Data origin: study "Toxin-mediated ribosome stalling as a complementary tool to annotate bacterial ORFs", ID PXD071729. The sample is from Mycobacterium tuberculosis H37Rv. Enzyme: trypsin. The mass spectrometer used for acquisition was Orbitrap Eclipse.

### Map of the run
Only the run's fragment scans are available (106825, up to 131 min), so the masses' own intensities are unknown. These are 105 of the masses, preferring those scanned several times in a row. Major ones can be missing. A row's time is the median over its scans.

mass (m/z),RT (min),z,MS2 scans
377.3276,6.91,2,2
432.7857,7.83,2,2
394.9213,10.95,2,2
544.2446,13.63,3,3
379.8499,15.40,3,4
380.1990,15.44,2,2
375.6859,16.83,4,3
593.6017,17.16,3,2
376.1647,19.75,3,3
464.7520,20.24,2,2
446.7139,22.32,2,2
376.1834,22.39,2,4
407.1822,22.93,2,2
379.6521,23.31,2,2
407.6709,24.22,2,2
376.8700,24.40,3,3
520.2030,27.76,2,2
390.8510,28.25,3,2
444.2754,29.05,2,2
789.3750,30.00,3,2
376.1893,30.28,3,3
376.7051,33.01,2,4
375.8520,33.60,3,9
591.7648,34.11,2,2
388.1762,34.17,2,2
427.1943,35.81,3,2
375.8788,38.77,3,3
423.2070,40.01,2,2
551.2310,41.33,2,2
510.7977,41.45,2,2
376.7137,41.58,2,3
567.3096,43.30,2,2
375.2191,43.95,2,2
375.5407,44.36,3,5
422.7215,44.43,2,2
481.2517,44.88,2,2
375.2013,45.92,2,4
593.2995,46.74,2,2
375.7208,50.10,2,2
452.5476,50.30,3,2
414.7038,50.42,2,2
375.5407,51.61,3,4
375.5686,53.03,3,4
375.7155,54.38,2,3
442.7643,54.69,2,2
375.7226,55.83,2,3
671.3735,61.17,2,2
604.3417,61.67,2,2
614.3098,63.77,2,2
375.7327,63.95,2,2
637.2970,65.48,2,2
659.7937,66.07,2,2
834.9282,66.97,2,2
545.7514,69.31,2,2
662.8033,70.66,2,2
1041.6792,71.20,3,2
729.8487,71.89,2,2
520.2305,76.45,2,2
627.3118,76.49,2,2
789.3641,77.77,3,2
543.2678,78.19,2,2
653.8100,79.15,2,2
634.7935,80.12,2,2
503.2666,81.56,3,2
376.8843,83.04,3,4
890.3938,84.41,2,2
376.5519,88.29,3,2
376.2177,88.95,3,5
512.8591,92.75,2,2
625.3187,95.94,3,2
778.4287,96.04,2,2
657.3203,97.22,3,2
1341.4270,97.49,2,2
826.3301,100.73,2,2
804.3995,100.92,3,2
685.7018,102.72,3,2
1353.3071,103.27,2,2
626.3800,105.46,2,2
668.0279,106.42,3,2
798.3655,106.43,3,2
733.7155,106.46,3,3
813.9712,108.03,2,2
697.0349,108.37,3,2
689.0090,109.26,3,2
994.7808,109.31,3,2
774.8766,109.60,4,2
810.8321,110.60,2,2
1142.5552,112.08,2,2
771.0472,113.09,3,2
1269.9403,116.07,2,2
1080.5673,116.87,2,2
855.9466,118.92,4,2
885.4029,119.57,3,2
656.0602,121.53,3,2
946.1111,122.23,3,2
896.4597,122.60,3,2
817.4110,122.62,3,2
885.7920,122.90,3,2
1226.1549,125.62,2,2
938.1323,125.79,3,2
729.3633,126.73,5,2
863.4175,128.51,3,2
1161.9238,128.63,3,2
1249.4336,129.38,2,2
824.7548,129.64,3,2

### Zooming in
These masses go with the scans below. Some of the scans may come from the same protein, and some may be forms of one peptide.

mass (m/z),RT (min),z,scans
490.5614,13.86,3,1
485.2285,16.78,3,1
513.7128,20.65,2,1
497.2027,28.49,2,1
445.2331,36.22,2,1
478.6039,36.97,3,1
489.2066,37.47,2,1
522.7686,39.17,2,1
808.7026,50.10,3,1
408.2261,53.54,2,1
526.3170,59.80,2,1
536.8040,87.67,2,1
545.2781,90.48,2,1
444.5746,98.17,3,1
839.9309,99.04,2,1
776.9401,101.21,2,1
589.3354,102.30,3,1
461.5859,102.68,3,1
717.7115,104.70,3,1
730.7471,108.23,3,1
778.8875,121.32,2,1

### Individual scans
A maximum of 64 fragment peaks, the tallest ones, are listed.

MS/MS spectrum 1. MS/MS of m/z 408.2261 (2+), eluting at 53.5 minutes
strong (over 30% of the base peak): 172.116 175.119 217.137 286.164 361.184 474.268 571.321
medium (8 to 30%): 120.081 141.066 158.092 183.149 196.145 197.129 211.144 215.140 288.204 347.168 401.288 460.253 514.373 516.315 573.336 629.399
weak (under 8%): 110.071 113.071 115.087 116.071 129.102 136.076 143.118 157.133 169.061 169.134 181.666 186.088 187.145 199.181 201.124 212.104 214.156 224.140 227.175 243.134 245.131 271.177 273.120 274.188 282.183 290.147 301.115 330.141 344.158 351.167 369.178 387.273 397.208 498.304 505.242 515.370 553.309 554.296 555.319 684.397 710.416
Peak annotations: 175.119 (y1 +R); 290.147 (y2 +D); 361.184 (y3 +A); 474.268 (y4 +L); 571.321 (y5 +P); 286.164 (y5++); 245.131 (b2 +ML); 158.092 (y1-NH3); 273.120 (y2-NH3); 344.158 (y3-NH3); 553.309 (y5-H2O); 554.296 (y5-NH3); 217.137 (a2); 183.149 (int LP-CO); 211.144 (int LP); 282.183 (int PLA); 397.208 (int PLAD)
Interpretation: MLPLADR (secure, 99%)
Protein: Uncharacterized ABC transporter ATP-binding protein Rv2564 (Rv2564, P9WQI5)

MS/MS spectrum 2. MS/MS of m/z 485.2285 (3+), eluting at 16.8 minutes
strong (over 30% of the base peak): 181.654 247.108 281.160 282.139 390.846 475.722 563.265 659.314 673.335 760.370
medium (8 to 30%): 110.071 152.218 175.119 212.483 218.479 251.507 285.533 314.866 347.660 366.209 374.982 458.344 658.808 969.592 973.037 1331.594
Peak annotations: 175.119 (y1 +R); 673.335 (y6); 760.370 (y7 +S); 658.808 (y12++); 563.265 (b5); 282.139 (b5++); 347.660 (b6++ +M); 110.071 (H immonium)
Interpretation: HRPGDMSGGQQQR (probable, 90%)
Protein: Uncharacterized ABC transporter ATP-binding protein Rv2564 (Rv2564, P9WQI5)

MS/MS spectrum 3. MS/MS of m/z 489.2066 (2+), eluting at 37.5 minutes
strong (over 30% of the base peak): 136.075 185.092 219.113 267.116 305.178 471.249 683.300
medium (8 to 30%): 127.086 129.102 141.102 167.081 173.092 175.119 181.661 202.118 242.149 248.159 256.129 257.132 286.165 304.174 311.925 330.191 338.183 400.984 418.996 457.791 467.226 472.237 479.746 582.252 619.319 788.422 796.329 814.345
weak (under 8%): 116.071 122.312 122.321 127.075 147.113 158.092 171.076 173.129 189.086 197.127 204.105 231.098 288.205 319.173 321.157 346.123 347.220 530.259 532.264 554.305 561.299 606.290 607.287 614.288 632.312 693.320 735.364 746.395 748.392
Peak annotations: 175.119 (y1 +R); 338.183 (y2 +Y); 467.226 (y3 +E); 582.252 (y4 +D); 683.300 (y5 +T); 814.345 (y6 +M); 158.092 (y1-NH3); 321.157 (y2-NH3); 796.329 (y6-H2O); 267.116 (a2); 346.123 (int TDE); 136.075 (Y immonium)
Interpretation: YMTDEYR (secure, 99%)
Protein: Triple specificity protein phosphatase PtpB (ptpB, I6WXK4)

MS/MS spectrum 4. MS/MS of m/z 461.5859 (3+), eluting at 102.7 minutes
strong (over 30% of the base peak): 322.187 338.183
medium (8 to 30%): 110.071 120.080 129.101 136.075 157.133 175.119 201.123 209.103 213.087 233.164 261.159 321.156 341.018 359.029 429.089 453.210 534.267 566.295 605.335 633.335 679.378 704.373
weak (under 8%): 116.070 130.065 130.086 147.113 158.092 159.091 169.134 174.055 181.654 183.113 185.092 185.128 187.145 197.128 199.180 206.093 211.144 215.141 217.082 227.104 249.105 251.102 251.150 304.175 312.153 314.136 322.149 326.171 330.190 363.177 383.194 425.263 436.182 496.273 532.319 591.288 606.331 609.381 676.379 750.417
Peak annotations: 175.119 (y1 +R); 338.183 (y2 +Y); 453.210 (y3 +D); 566.295 (y4 +L); 679.378 (y5 +L); 750.417 (y6 +A); 209.103 (b2 +AH); 322.187 (b3 +L); 534.267 (b5 +PD); 633.335 (b6 +V); 704.373 (b7 +A); 158.092 (y1-NH3); 321.156 (y2-NH3); 436.182 (y3-NH3); 304.175 (b3-H2O); 676.379 (a7); 157.133 (int AL-CO); 185.092 (int PD-CO); 185.128 (int AL); 211.144 (int LP); 213.087 (int PD); 251.150 (int HL); 312.153 (int PDV); 326.171 (int LPD); 383.194 (int PDVA); 496.273 (int PDVAL); 110.071 (H immonium); 136.075 (Y immonium)
Interpretation: AHLPDVALLDYR (secure, 99%)
Protein: Probable transcriptional regulatory protein NarL (narL, P9WGM5)

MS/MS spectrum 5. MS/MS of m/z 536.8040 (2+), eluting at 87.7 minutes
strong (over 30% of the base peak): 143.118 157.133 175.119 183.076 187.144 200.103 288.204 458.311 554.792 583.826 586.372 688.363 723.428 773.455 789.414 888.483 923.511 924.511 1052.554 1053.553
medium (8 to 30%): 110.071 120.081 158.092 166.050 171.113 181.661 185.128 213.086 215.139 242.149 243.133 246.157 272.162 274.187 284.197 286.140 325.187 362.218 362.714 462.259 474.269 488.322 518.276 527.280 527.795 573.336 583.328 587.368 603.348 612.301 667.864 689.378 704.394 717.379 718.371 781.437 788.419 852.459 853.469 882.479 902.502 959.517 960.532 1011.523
Peak annotations: 175.119 (y1 +R); 288.204 (y2 +L); 474.269 (y4 +AD); 573.336 (y5 +V); 688.363 (y6 +D); 789.414 (y7 +T); 902.502 (y8 +I); 959.517 (y9 +G); 171.113 (b2 +LG); 284.197 (b3 +I); 158.092 (y1-NH3); 143.118 (a2); 527.795 (prec-H2O++); 272.162 (int GIT); 286.140 (int DVA)
Interpretation: LGITDVADLR (secure, 99%)
Protein: Triple specificity protein phosphatase PtpB (ptpB, I6WXK4)
Probable second peptide in the scan: AQAGLLEAEHQAIVR [z=3] - 200.103 (b2); 274.187 (y2); 458.311 (y4); 586.372 (y5); 723.428 (y6); 923.511 (y8); 1052.554 (y9)

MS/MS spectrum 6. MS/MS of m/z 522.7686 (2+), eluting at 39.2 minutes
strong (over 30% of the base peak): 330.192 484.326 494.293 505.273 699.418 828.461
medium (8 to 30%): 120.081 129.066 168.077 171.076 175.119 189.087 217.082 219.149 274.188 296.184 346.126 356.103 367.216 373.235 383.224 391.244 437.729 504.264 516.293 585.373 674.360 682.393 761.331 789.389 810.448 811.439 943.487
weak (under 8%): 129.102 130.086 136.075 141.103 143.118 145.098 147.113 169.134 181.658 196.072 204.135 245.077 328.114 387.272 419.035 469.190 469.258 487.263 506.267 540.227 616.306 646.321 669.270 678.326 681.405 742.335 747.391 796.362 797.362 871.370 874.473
Peak annotations: 175.119 (y1 +R); 274.188 (y2 +V); 387.272 (y3 +L); 484.326 (y4 +P); 585.373 (y5 +T); 699.418 (y6 +N); 828.461 (y7 +E); 943.487 (y8 +D); 217.082 (b2 +TD); 346.126 (b3 +E); 681.405 (y6-H2O); 682.393 (y6-NH3); 810.448 (y7-H2O); 811.439 (y7-NH3); 328.114 (b3-H2O); 189.087 (a2)
Interpretation: TDENTPLVR (secure, 99%)
Protein: Uncharacterized protein (Rv3647c, I6Y469)

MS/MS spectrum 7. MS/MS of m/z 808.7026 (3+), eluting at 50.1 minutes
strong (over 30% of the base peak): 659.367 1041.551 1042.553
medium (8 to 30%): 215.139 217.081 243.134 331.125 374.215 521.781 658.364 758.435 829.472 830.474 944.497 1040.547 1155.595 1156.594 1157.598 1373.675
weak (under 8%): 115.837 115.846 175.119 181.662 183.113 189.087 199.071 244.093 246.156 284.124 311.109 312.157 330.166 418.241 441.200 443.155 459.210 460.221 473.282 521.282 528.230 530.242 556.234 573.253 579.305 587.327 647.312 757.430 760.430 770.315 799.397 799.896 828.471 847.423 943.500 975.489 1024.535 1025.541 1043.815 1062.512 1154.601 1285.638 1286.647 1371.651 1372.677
Peak annotations: 175.119 (y1 +R); 418.241 (y4 +AAT); 647.312 (y6 +ND); 847.423 (y8 +SI); 975.489 (y9 +Q); 1062.512 (y10 +S)
Interpretation: LLTNDGSNGESGESSQSINDAATR via the M+1 peak (probable, 85%)
Protein: Triple specificity protein phosphatase PtpB (ptpB, I6WXK4)

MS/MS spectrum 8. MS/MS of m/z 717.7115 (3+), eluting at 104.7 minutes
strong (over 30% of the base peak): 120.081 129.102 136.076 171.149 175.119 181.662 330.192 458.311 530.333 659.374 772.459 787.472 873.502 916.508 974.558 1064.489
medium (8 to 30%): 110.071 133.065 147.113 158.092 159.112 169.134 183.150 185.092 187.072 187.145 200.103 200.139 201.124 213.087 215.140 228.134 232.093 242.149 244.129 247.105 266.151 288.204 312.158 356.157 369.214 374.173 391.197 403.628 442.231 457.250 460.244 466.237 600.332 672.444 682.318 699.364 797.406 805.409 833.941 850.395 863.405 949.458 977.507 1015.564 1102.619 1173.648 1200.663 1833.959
Peak annotations: 147.113 (y1 +K); 530.333 (y6); 659.374 (y7 +E); 330.192 (y7++); 772.459 (y8 +L); 873.502 (y9 +T); 974.558 (y10 +T); 232.093 (b3 +SGS); 850.395 (b8); 949.458 (b9 +V); 1064.489 (b10 +D); 129.102 (y1-H2O); 200.139 (y2-H2O); 201.124 (y2-NH3); 228.134 (b5-H2O++); 466.237 (b9-H2O++); 200.103 (int GAA); 391.197 (int KFD); 120.081 (F immonium)
Interpretation: SGSIKFDDVDITTLEGAALAK (secure, 99%)
Protein: Uncharacterized ABC transporter ATP-binding protein Rv2564 (Rv2564, P9WQI5)
Probable second peptide in the scan: FQQVYVGEPSVEDTIGILR [z=3] - 175.119 (y1); 288.204 (y2); 458.311 (y4); 672.444 (y6); 787.472 (y7); 916.508 (y8); 1102.619 (y10)

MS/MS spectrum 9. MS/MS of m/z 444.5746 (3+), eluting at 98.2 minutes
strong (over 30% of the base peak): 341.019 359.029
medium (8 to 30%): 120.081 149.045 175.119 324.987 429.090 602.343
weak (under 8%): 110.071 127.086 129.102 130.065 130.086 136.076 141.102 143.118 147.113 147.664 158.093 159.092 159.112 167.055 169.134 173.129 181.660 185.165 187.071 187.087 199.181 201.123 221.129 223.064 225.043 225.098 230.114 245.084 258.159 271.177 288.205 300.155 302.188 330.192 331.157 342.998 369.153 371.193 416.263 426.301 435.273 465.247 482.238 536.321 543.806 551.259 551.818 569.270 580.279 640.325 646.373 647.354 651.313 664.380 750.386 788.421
Peak annotations: 175.119 (y1 +R); 288.205 (y2 +L); 435.273 (y3 +F); 536.321 (y4 +T); 664.380 (y5 +Q); 225.098 (b2 +HS); 369.153 (b4 +SG); 482.238 (b5 +L); 569.270 (b6 +S); 158.093 (y1-NH3); 271.177 (y2-NH3); 646.373 (y5-H2O); 647.354 (y5-NH3); 551.259 (b6-H2O); 110.071 (H immonium); 120.081 (F immonium)
Interpretation: HSSGLSVQTFLR (secure, 99%)
Protein: Histidinol dehydrogenase (hisD, P9WNW9)

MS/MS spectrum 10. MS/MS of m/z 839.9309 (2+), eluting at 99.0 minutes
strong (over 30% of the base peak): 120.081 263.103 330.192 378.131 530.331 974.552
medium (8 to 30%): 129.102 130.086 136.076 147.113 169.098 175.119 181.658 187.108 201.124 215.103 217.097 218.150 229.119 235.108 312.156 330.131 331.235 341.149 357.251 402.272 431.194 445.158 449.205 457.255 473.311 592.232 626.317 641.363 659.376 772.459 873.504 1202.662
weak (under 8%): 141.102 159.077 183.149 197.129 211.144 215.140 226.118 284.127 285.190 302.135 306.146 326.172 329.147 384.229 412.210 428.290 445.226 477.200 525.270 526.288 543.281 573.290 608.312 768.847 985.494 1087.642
Compared with scan 8, the neutral mass is about 472.27 Da lighter. The peaks in common include scan 8's y1, y6, y7, y8, y9 and y10. Shifted by that mass: scan 8's b8 to 378.131 (b3 here), b9 to 477.200 (b4 here), b10 to 592.232 (b5 here).
Peak annotations: 147.113 (y1 +K); 218.150 (y2 +A); 331.235 (y3 +L); 402.272 (y4 +A); 473.311 (y5 +A); 530.331 (y6 +G); 659.376 (y7 +E); 772.459 (y8 +L); 873.504 (y9 +T); 974.552 (y10 +T); 1087.642 (y11 +I); 1202.662 (y12 +D); 263.103 (b2 +FD); 378.131 (b3 +D); 477.200 (b4 +V); 592.232 (b5 +D); 129.102 (y1-H2O); 130.086 (y1-NH3); 201.124 (y2-NH3); 641.363 (y7-H2O); 235.108 (a2); 449.205 (a4); 187.108 (int DV-CO); 197.129 (int IT-H2O); 215.103 (int DV); 215.140 (int IT); 229.119 (int DI); 329.147 (int EGAA); 330.131 (int DDV); 445.158 (int DDVD); 120.081 (F immonium)
Interpretation: FDDVDITTLEGAALAK (secure, 99%)
Protein: Uncharacterized ABC transporter ATP-binding protein Rv2564 (Rv2564, P9WQI5)

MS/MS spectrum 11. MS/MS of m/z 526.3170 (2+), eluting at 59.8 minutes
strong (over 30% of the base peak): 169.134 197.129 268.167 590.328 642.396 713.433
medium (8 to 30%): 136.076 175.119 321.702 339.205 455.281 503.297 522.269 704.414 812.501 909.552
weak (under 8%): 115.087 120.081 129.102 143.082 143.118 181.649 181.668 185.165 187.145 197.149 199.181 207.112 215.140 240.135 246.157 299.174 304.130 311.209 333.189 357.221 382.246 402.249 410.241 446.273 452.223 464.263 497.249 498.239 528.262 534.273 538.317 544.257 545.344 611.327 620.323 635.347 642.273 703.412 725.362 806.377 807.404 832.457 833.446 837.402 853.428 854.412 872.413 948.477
Peak annotations: 175.119 (y1 +R); 246.157 (y2 +A); 333.189 (y3 +S); 446.273 (y4 +L); 545.344 (y5 +V); 642.396 (y6 +P); 321.702 (y6++); 713.433 (y7 +A); 357.221 (y7++); 812.501 (y8 +V); 909.552 (y9 +P); 455.281 (y9++); 143.082 (b2 +AA); 240.135 (b3 +P); 339.205 (b4 +V); 410.241 (b5 +A); 115.087 (a2); 311.209 (a4); 382.246 (a5); 169.134 (int PV-CO); 197.129 (int PV); 268.167 (int APV)
Interpretation: AAPVAPVLSAR (secure, 99%)
Protein: Probable transcriptional regulatory protein NarL (narL, P9WGM5)
Probable second peptide in the scan: QKQELDEISTNIR [z=3] - 402.249 (y3); 503.297 (y4); 590.328 (y5); 703.412 (y6); 832.457 (y7)

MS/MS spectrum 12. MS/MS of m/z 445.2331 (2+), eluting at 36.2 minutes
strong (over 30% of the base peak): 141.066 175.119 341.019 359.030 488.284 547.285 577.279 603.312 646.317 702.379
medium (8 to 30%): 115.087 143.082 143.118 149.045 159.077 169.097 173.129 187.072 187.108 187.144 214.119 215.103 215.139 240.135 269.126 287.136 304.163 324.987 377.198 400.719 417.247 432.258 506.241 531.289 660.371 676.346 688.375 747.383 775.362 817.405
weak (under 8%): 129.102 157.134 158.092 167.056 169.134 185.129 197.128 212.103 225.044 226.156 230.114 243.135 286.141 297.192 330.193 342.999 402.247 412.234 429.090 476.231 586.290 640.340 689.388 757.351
Peak annotations: 175.119 (y1 +R); 377.198 (y3 +AM); 506.241 (y4 +E); 577.279 (y5 +A); 676.346 (y6 +V); 747.383 (y7 +A); 143.082 (b2 +AA); 214.119 (b3 +A); 158.092 (y1-NH3); 115.087 (a2)
Interpretation: AAAVAEAMR (secure, 99%)
Protein: Probable transcriptional regulatory protein NarL (narL, P9WGM5)
Probable second peptide in the scan: ADVDAIER [z=2] - 187.072 (b2); 286.141 (b3); 304.163 (y2); 417.247 (y3); 488.284 (y4); 603.312 (y5); 702.379 (y6); 817.405 (y7)

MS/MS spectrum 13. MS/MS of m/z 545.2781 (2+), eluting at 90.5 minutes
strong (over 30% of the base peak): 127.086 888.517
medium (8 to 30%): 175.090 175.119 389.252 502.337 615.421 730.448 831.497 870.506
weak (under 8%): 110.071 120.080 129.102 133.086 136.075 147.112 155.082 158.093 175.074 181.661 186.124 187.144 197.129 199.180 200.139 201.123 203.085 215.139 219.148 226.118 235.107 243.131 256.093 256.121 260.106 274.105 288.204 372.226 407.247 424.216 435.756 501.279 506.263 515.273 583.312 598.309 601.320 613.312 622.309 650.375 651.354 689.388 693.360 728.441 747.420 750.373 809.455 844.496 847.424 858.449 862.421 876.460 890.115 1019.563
Peak annotations: 175.119 (y1 +R); 622.309 (y4 +WNF); 693.360 (y5 +A); 750.373 (y6 +G); 847.424 (y7 +P); 424.216 (y7++); 243.131 (b2 +EL); 158.093 (y1-NH3); 215.139 (a2); 120.080 (F immonium)
Interpretation: ELPGAWNFR (probable, 90%)
Protein: Triple specificity protein phosphatase PtpB (ptpB, I6WXK4)
Probable second peptide in the scan: AMGTDLLTIR [z=2] - 203.085 (b2); 260.106 (b3); 288.204 (y2); 389.252 (y3); 502.337 (y4); 615.421 (y5); 730.448 (y6); 831.497 (y7); 888.517 (y8); 1019.563 (y9)

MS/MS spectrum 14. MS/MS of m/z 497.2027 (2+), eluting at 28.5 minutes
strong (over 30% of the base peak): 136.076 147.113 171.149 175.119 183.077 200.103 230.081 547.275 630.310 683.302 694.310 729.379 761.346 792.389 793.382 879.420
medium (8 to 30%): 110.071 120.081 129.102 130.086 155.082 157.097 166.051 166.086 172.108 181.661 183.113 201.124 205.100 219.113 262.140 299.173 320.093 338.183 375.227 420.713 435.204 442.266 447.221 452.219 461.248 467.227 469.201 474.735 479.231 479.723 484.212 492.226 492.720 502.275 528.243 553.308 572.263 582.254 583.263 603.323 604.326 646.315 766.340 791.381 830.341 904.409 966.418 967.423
Compared with scan 3, the neutral mass is about 15.99 Da heavier. Shared peaks include scan 3's y1, y2, y3, y4 and y5. Moved by the same mass: that scan's y6 to 830.341.
Peak annotations: 175.119 (y1 +R); 338.183 (y2 +Y); 467.227 (y3 +E); 582.254 (y4 +D); 683.302 (y5 +T); 830.341 (y6 +M[Oxidation]); 766.340 (y6-CH4SO); 136.076 (Y immonium)
Interpretation: YM[Oxidation]TDEYR (probable, 90%)
Protein: Triple specificity protein phosphatase PtpB (ptpB, I6WXK4)
Probable second peptide in the scan: AQVM[Oxidation]GDLDK [z=2] - 147.113 (y1); 200.103 (b2); 262.140 (y2); 299.173 (b3); 375.227 (y3); 547.275 (y5); 694.310 (y6); 793.382 (y7)

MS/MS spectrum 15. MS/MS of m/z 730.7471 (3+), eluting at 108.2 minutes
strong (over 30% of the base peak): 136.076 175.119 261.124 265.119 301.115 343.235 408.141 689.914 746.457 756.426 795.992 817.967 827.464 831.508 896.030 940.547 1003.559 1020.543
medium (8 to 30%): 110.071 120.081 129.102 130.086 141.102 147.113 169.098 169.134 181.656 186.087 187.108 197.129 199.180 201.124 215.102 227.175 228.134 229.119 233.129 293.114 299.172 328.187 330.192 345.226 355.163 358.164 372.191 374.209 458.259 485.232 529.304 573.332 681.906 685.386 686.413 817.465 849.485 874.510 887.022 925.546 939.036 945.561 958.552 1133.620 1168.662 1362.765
Peak annotations: 175.119 (y1 +R); 925.546 (y9); 689.914 (y13++); 746.457 (y14++ +L); 795.992 (y15++ +V); 831.508 (y16++ +A); 896.030 (y17++ +E); 945.561 (y18++ +V); 186.087 (b3 +GGA); 301.115 (b4 +D); 887.022 (y17-H2O++)
Interpretation: GGADVEAVLPTVRPIVAAVAER (probable, 90%)
Protein: Histidinol dehydrogenase (hisD, P9WNW9)

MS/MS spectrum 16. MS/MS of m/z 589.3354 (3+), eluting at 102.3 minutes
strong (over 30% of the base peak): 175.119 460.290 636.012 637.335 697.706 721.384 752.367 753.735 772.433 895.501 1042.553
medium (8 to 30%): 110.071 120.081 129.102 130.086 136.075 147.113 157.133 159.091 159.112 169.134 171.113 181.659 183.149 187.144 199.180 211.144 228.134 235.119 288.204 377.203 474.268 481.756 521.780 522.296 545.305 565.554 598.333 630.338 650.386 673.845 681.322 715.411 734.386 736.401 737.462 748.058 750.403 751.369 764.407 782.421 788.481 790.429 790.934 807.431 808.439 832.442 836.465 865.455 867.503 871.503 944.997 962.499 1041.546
Peak annotations: 175.119 (y1 +R); 288.204 (y2 +I); 474.268 (y4 +GE); 545.305 (y5 +A); 715.411 (y7 +GL); 772.433 (y8 +G); 871.503 (y9 +V); 598.333 (b6); 782.421 (b8 +PS); 895.501 (b9 +L); 764.407 (b8-H2O); 867.503 (a9); 228.134 (int GGL)
Interpretation: GRDVVAPSLVGGLAGEIR (secure, 99%)
Protein: Probable transcriptional regulatory protein NarL (narL, P9WGM5)

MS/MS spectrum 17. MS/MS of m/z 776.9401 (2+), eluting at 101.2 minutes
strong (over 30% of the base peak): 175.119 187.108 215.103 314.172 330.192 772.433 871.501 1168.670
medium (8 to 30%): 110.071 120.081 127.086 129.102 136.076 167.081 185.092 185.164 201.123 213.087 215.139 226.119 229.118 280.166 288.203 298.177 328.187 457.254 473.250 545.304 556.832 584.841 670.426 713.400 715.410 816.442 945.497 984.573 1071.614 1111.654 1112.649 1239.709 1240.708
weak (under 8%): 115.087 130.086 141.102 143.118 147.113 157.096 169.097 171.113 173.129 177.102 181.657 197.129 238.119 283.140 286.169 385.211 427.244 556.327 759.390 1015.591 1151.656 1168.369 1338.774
Relative to scan 16, the neutral mass is about 213.12 Da lighter. Shared peaks include scan 16's y1, y2, y5, y7, y8 and y9. Shifted by that mass: scan 16's b6 to 385.211 (b4 here).
Peak annotations: 175.119 (y1 +R); 288.203 (y2 +I); 545.304 (y5 +AGE); 715.410 (y7 +GL); 772.433 (y8 +G); 871.501 (y9 +V); 984.573 (y10 +L); 1071.614 (y11 +S); 1168.670 (y12 +P); 584.841 (y12++); 1239.709 (y13 +A); 1338.774 (y14 +V); 215.103 (b2 +DV); 314.172 (b3 +V); 385.211 (b4 +A); 427.244 (y9-H2O++); 1151.656 (y12-NH3); 187.108 (a2); 129.102 (int VG-CO); 141.102 (int AP-CO); 143.118 (int VA-CO); 157.096 (int VG); 167.081 (int PS-H2O); 169.097 (int AP); 171.113 (int VA); 173.129 (int SL-CO); 185.092 (int PS); 201.123 (int SL); 280.166 (int PSL-H2O); 298.177 (int PSL); 1240.708 (y13 iso1)
Interpretation: DVVAPSLVGGLAGEIR (secure, 99%)
Protein: Probable transcriptional regulatory protein NarL (narL, P9WGM5)

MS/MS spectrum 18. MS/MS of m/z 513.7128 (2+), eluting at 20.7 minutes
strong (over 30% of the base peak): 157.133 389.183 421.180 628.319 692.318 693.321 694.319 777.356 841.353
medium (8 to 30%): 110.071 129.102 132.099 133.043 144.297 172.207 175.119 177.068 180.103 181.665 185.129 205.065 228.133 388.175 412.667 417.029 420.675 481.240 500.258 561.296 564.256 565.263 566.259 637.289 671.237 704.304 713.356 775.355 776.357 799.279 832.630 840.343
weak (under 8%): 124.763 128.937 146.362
Peak annotations: 175.119 (y1 +R); 693.321 (y7); 205.065 (b2 +M[Oxidation]G); 389.183 (y4-NH3); 177.068 (a2)
Interpretation: M[Oxidation]GESAESGSR (outside chance, 35%)
Protein: Phosphate transport system permease protein PstA 2 (pstA2, P9WG09), if the peptide is right

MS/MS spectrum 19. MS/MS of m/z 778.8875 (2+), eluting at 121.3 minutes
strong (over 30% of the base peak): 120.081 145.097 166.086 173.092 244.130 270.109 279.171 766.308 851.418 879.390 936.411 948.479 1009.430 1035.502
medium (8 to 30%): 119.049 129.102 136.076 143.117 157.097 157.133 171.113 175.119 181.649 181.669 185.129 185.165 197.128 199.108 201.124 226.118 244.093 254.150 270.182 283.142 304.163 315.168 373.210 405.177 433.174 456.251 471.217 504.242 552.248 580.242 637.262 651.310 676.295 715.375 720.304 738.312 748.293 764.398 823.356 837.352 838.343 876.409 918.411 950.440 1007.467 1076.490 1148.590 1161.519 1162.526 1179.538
Peak annotations: 166.086 (y1 +F); 279.171 (y2 +L); 173.092 (b2 +TA); 244.130 (b3 +A); 676.295 (b7); 823.356 (b8 +F); 1009.430 (b10 +GE); 1179.538 (b12 +IG); 226.118 (b3-H2O); 1161.519 (b12-H2O); 145.097 (a2); 270.109 (int PGD); 270.182 (int IGV); 433.174 (int PGDY); 580.242 (int PGDYF); 637.262 (int PGDYFG); 120.081 (F immonium); 136.076 (Y immonium)
Interpretation: TAAPGDYFGEIGVLF (secure, 99%)
Protein: Uncharacterized ABC transporter ATP-binding protein Rv2564 (Rv2564, P9WQI5)

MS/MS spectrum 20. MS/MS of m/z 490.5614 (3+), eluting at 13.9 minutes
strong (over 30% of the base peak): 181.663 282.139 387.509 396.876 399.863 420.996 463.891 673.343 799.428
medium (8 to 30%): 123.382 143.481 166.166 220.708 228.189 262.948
Peak annotations: 673.343 (y6); 282.139 (b5++)
Interpretation: HRPGDM[Oxidation]SGGQQQR (uncertain, 60%)
Protein: Uncharacterized ABC transporter ATP-binding protein Rv2564 (Rv2564, P9WQI5), if the peptide is right

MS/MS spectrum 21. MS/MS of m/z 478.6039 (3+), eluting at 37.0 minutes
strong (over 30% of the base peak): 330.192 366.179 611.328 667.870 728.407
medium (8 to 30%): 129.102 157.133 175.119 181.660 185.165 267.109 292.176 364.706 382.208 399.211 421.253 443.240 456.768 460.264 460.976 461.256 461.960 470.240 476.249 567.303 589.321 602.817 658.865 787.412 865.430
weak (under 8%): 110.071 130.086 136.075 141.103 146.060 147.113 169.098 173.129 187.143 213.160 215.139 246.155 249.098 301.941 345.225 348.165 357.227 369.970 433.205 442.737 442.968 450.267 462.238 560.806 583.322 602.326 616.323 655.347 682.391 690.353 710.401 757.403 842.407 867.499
Peak annotations: 175.119 (y1 +R); 399.211 (y3 +SH); 567.303 (y5 +PA); 865.430 (y8 +PSN); 560.806 (y10++ +VR); 611.328 (y11++ +T); 667.870 (y12++ +L); 213.160 (b2 +VL); 867.499 (b8); 602.326 (y11-H2O++); 602.817 (y11-NH3++); 658.865 (y12-H2O++); 185.165 (a2); 357.227 (int TVR); 110.071 (H immonium)
Interpretation: VLTVRPSNPASHR (secure, 99%)
Protein: Uracil-DNA glycosylase (ung, P9WFQ9)

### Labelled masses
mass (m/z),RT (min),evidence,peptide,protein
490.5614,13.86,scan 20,HRPGDM[Oxidation]SGGQQQR (uncertain),"Rv2564, if the peptide is right"
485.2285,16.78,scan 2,HRPGDMSGGQQQR,Rv2564
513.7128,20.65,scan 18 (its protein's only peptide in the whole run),M[Oxidation]GESAESGSR (only a guess),"pstA2, if the peptide is right (rests on one peptide)"
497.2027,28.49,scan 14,YM[Oxidation]TDEYR,ptpB
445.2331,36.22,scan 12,AAAVAEAMR,narL
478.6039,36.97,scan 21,VLTVRPSNPASHR,ung
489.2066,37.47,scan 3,YMTDEYR,ptpB
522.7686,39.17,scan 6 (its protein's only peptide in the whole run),TDENTPLVR,Uncharacterized protein (I6Y469) (rests on one peptide)
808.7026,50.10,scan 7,LLTNDGSNGESGESSQSINDAATR via the M+1 peak,ptpB
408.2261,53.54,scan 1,MLPLADR,Rv2564
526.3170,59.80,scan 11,AAPVAPVLSAR,narL
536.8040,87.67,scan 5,LGITDVADLR,ptpB
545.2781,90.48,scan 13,ELPGAWNFR,ptpB
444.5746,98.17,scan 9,HSSGLSVQTFLR,hisD
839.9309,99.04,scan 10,FDDVDITTLEGAALAK,Rv2564
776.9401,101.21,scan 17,DVVAPSLVGGLAGEIR,narL
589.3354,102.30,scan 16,GRDVVAPSLVGGLAGEIR,narL
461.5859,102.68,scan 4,AHLPDVALLDYR,narL
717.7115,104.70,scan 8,SGSIKFDDVDITTLEGAALAK,Rv2564
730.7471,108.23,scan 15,GGADVEAVLPTVRPIVAAVAER,hisD
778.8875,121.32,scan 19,TAAPGDYFGEIGVLF,Rv2564

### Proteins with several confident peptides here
- Scans 1, 2, 8, 10 and 19: 5 peptides of Uncharacterized ABC transporter ATP-binding protein Rv2564 (Rv2564, P9WQI5). These scans cover residues 61-81, 139-151, 205-211 and 271-285 of its 330 residues. Scan 20 may belong here too.
- Scans 3, 5, 7, 13 and 14: 4 peptides of Triple specificity protein phosphatase PtpB (ptpB, I6WXK4). These scans cover residues 5-13, 47-56 and 101-131 of its 276 residues.
- Scans 4, 11, 12, 16 and 17: 5 peptides of Probable transcriptional regulatory protein NarL (narL, P9WGM5). These scans cover residues 52-63, 128-145, 148-158 and 203-211 of its 216 residues.
- Scans 9 and 15: 2 peptides of Histidinol dehydrogenase (hisD, P9WNW9). These scans cover residues 30-51 and 392-403 of its 444 residues.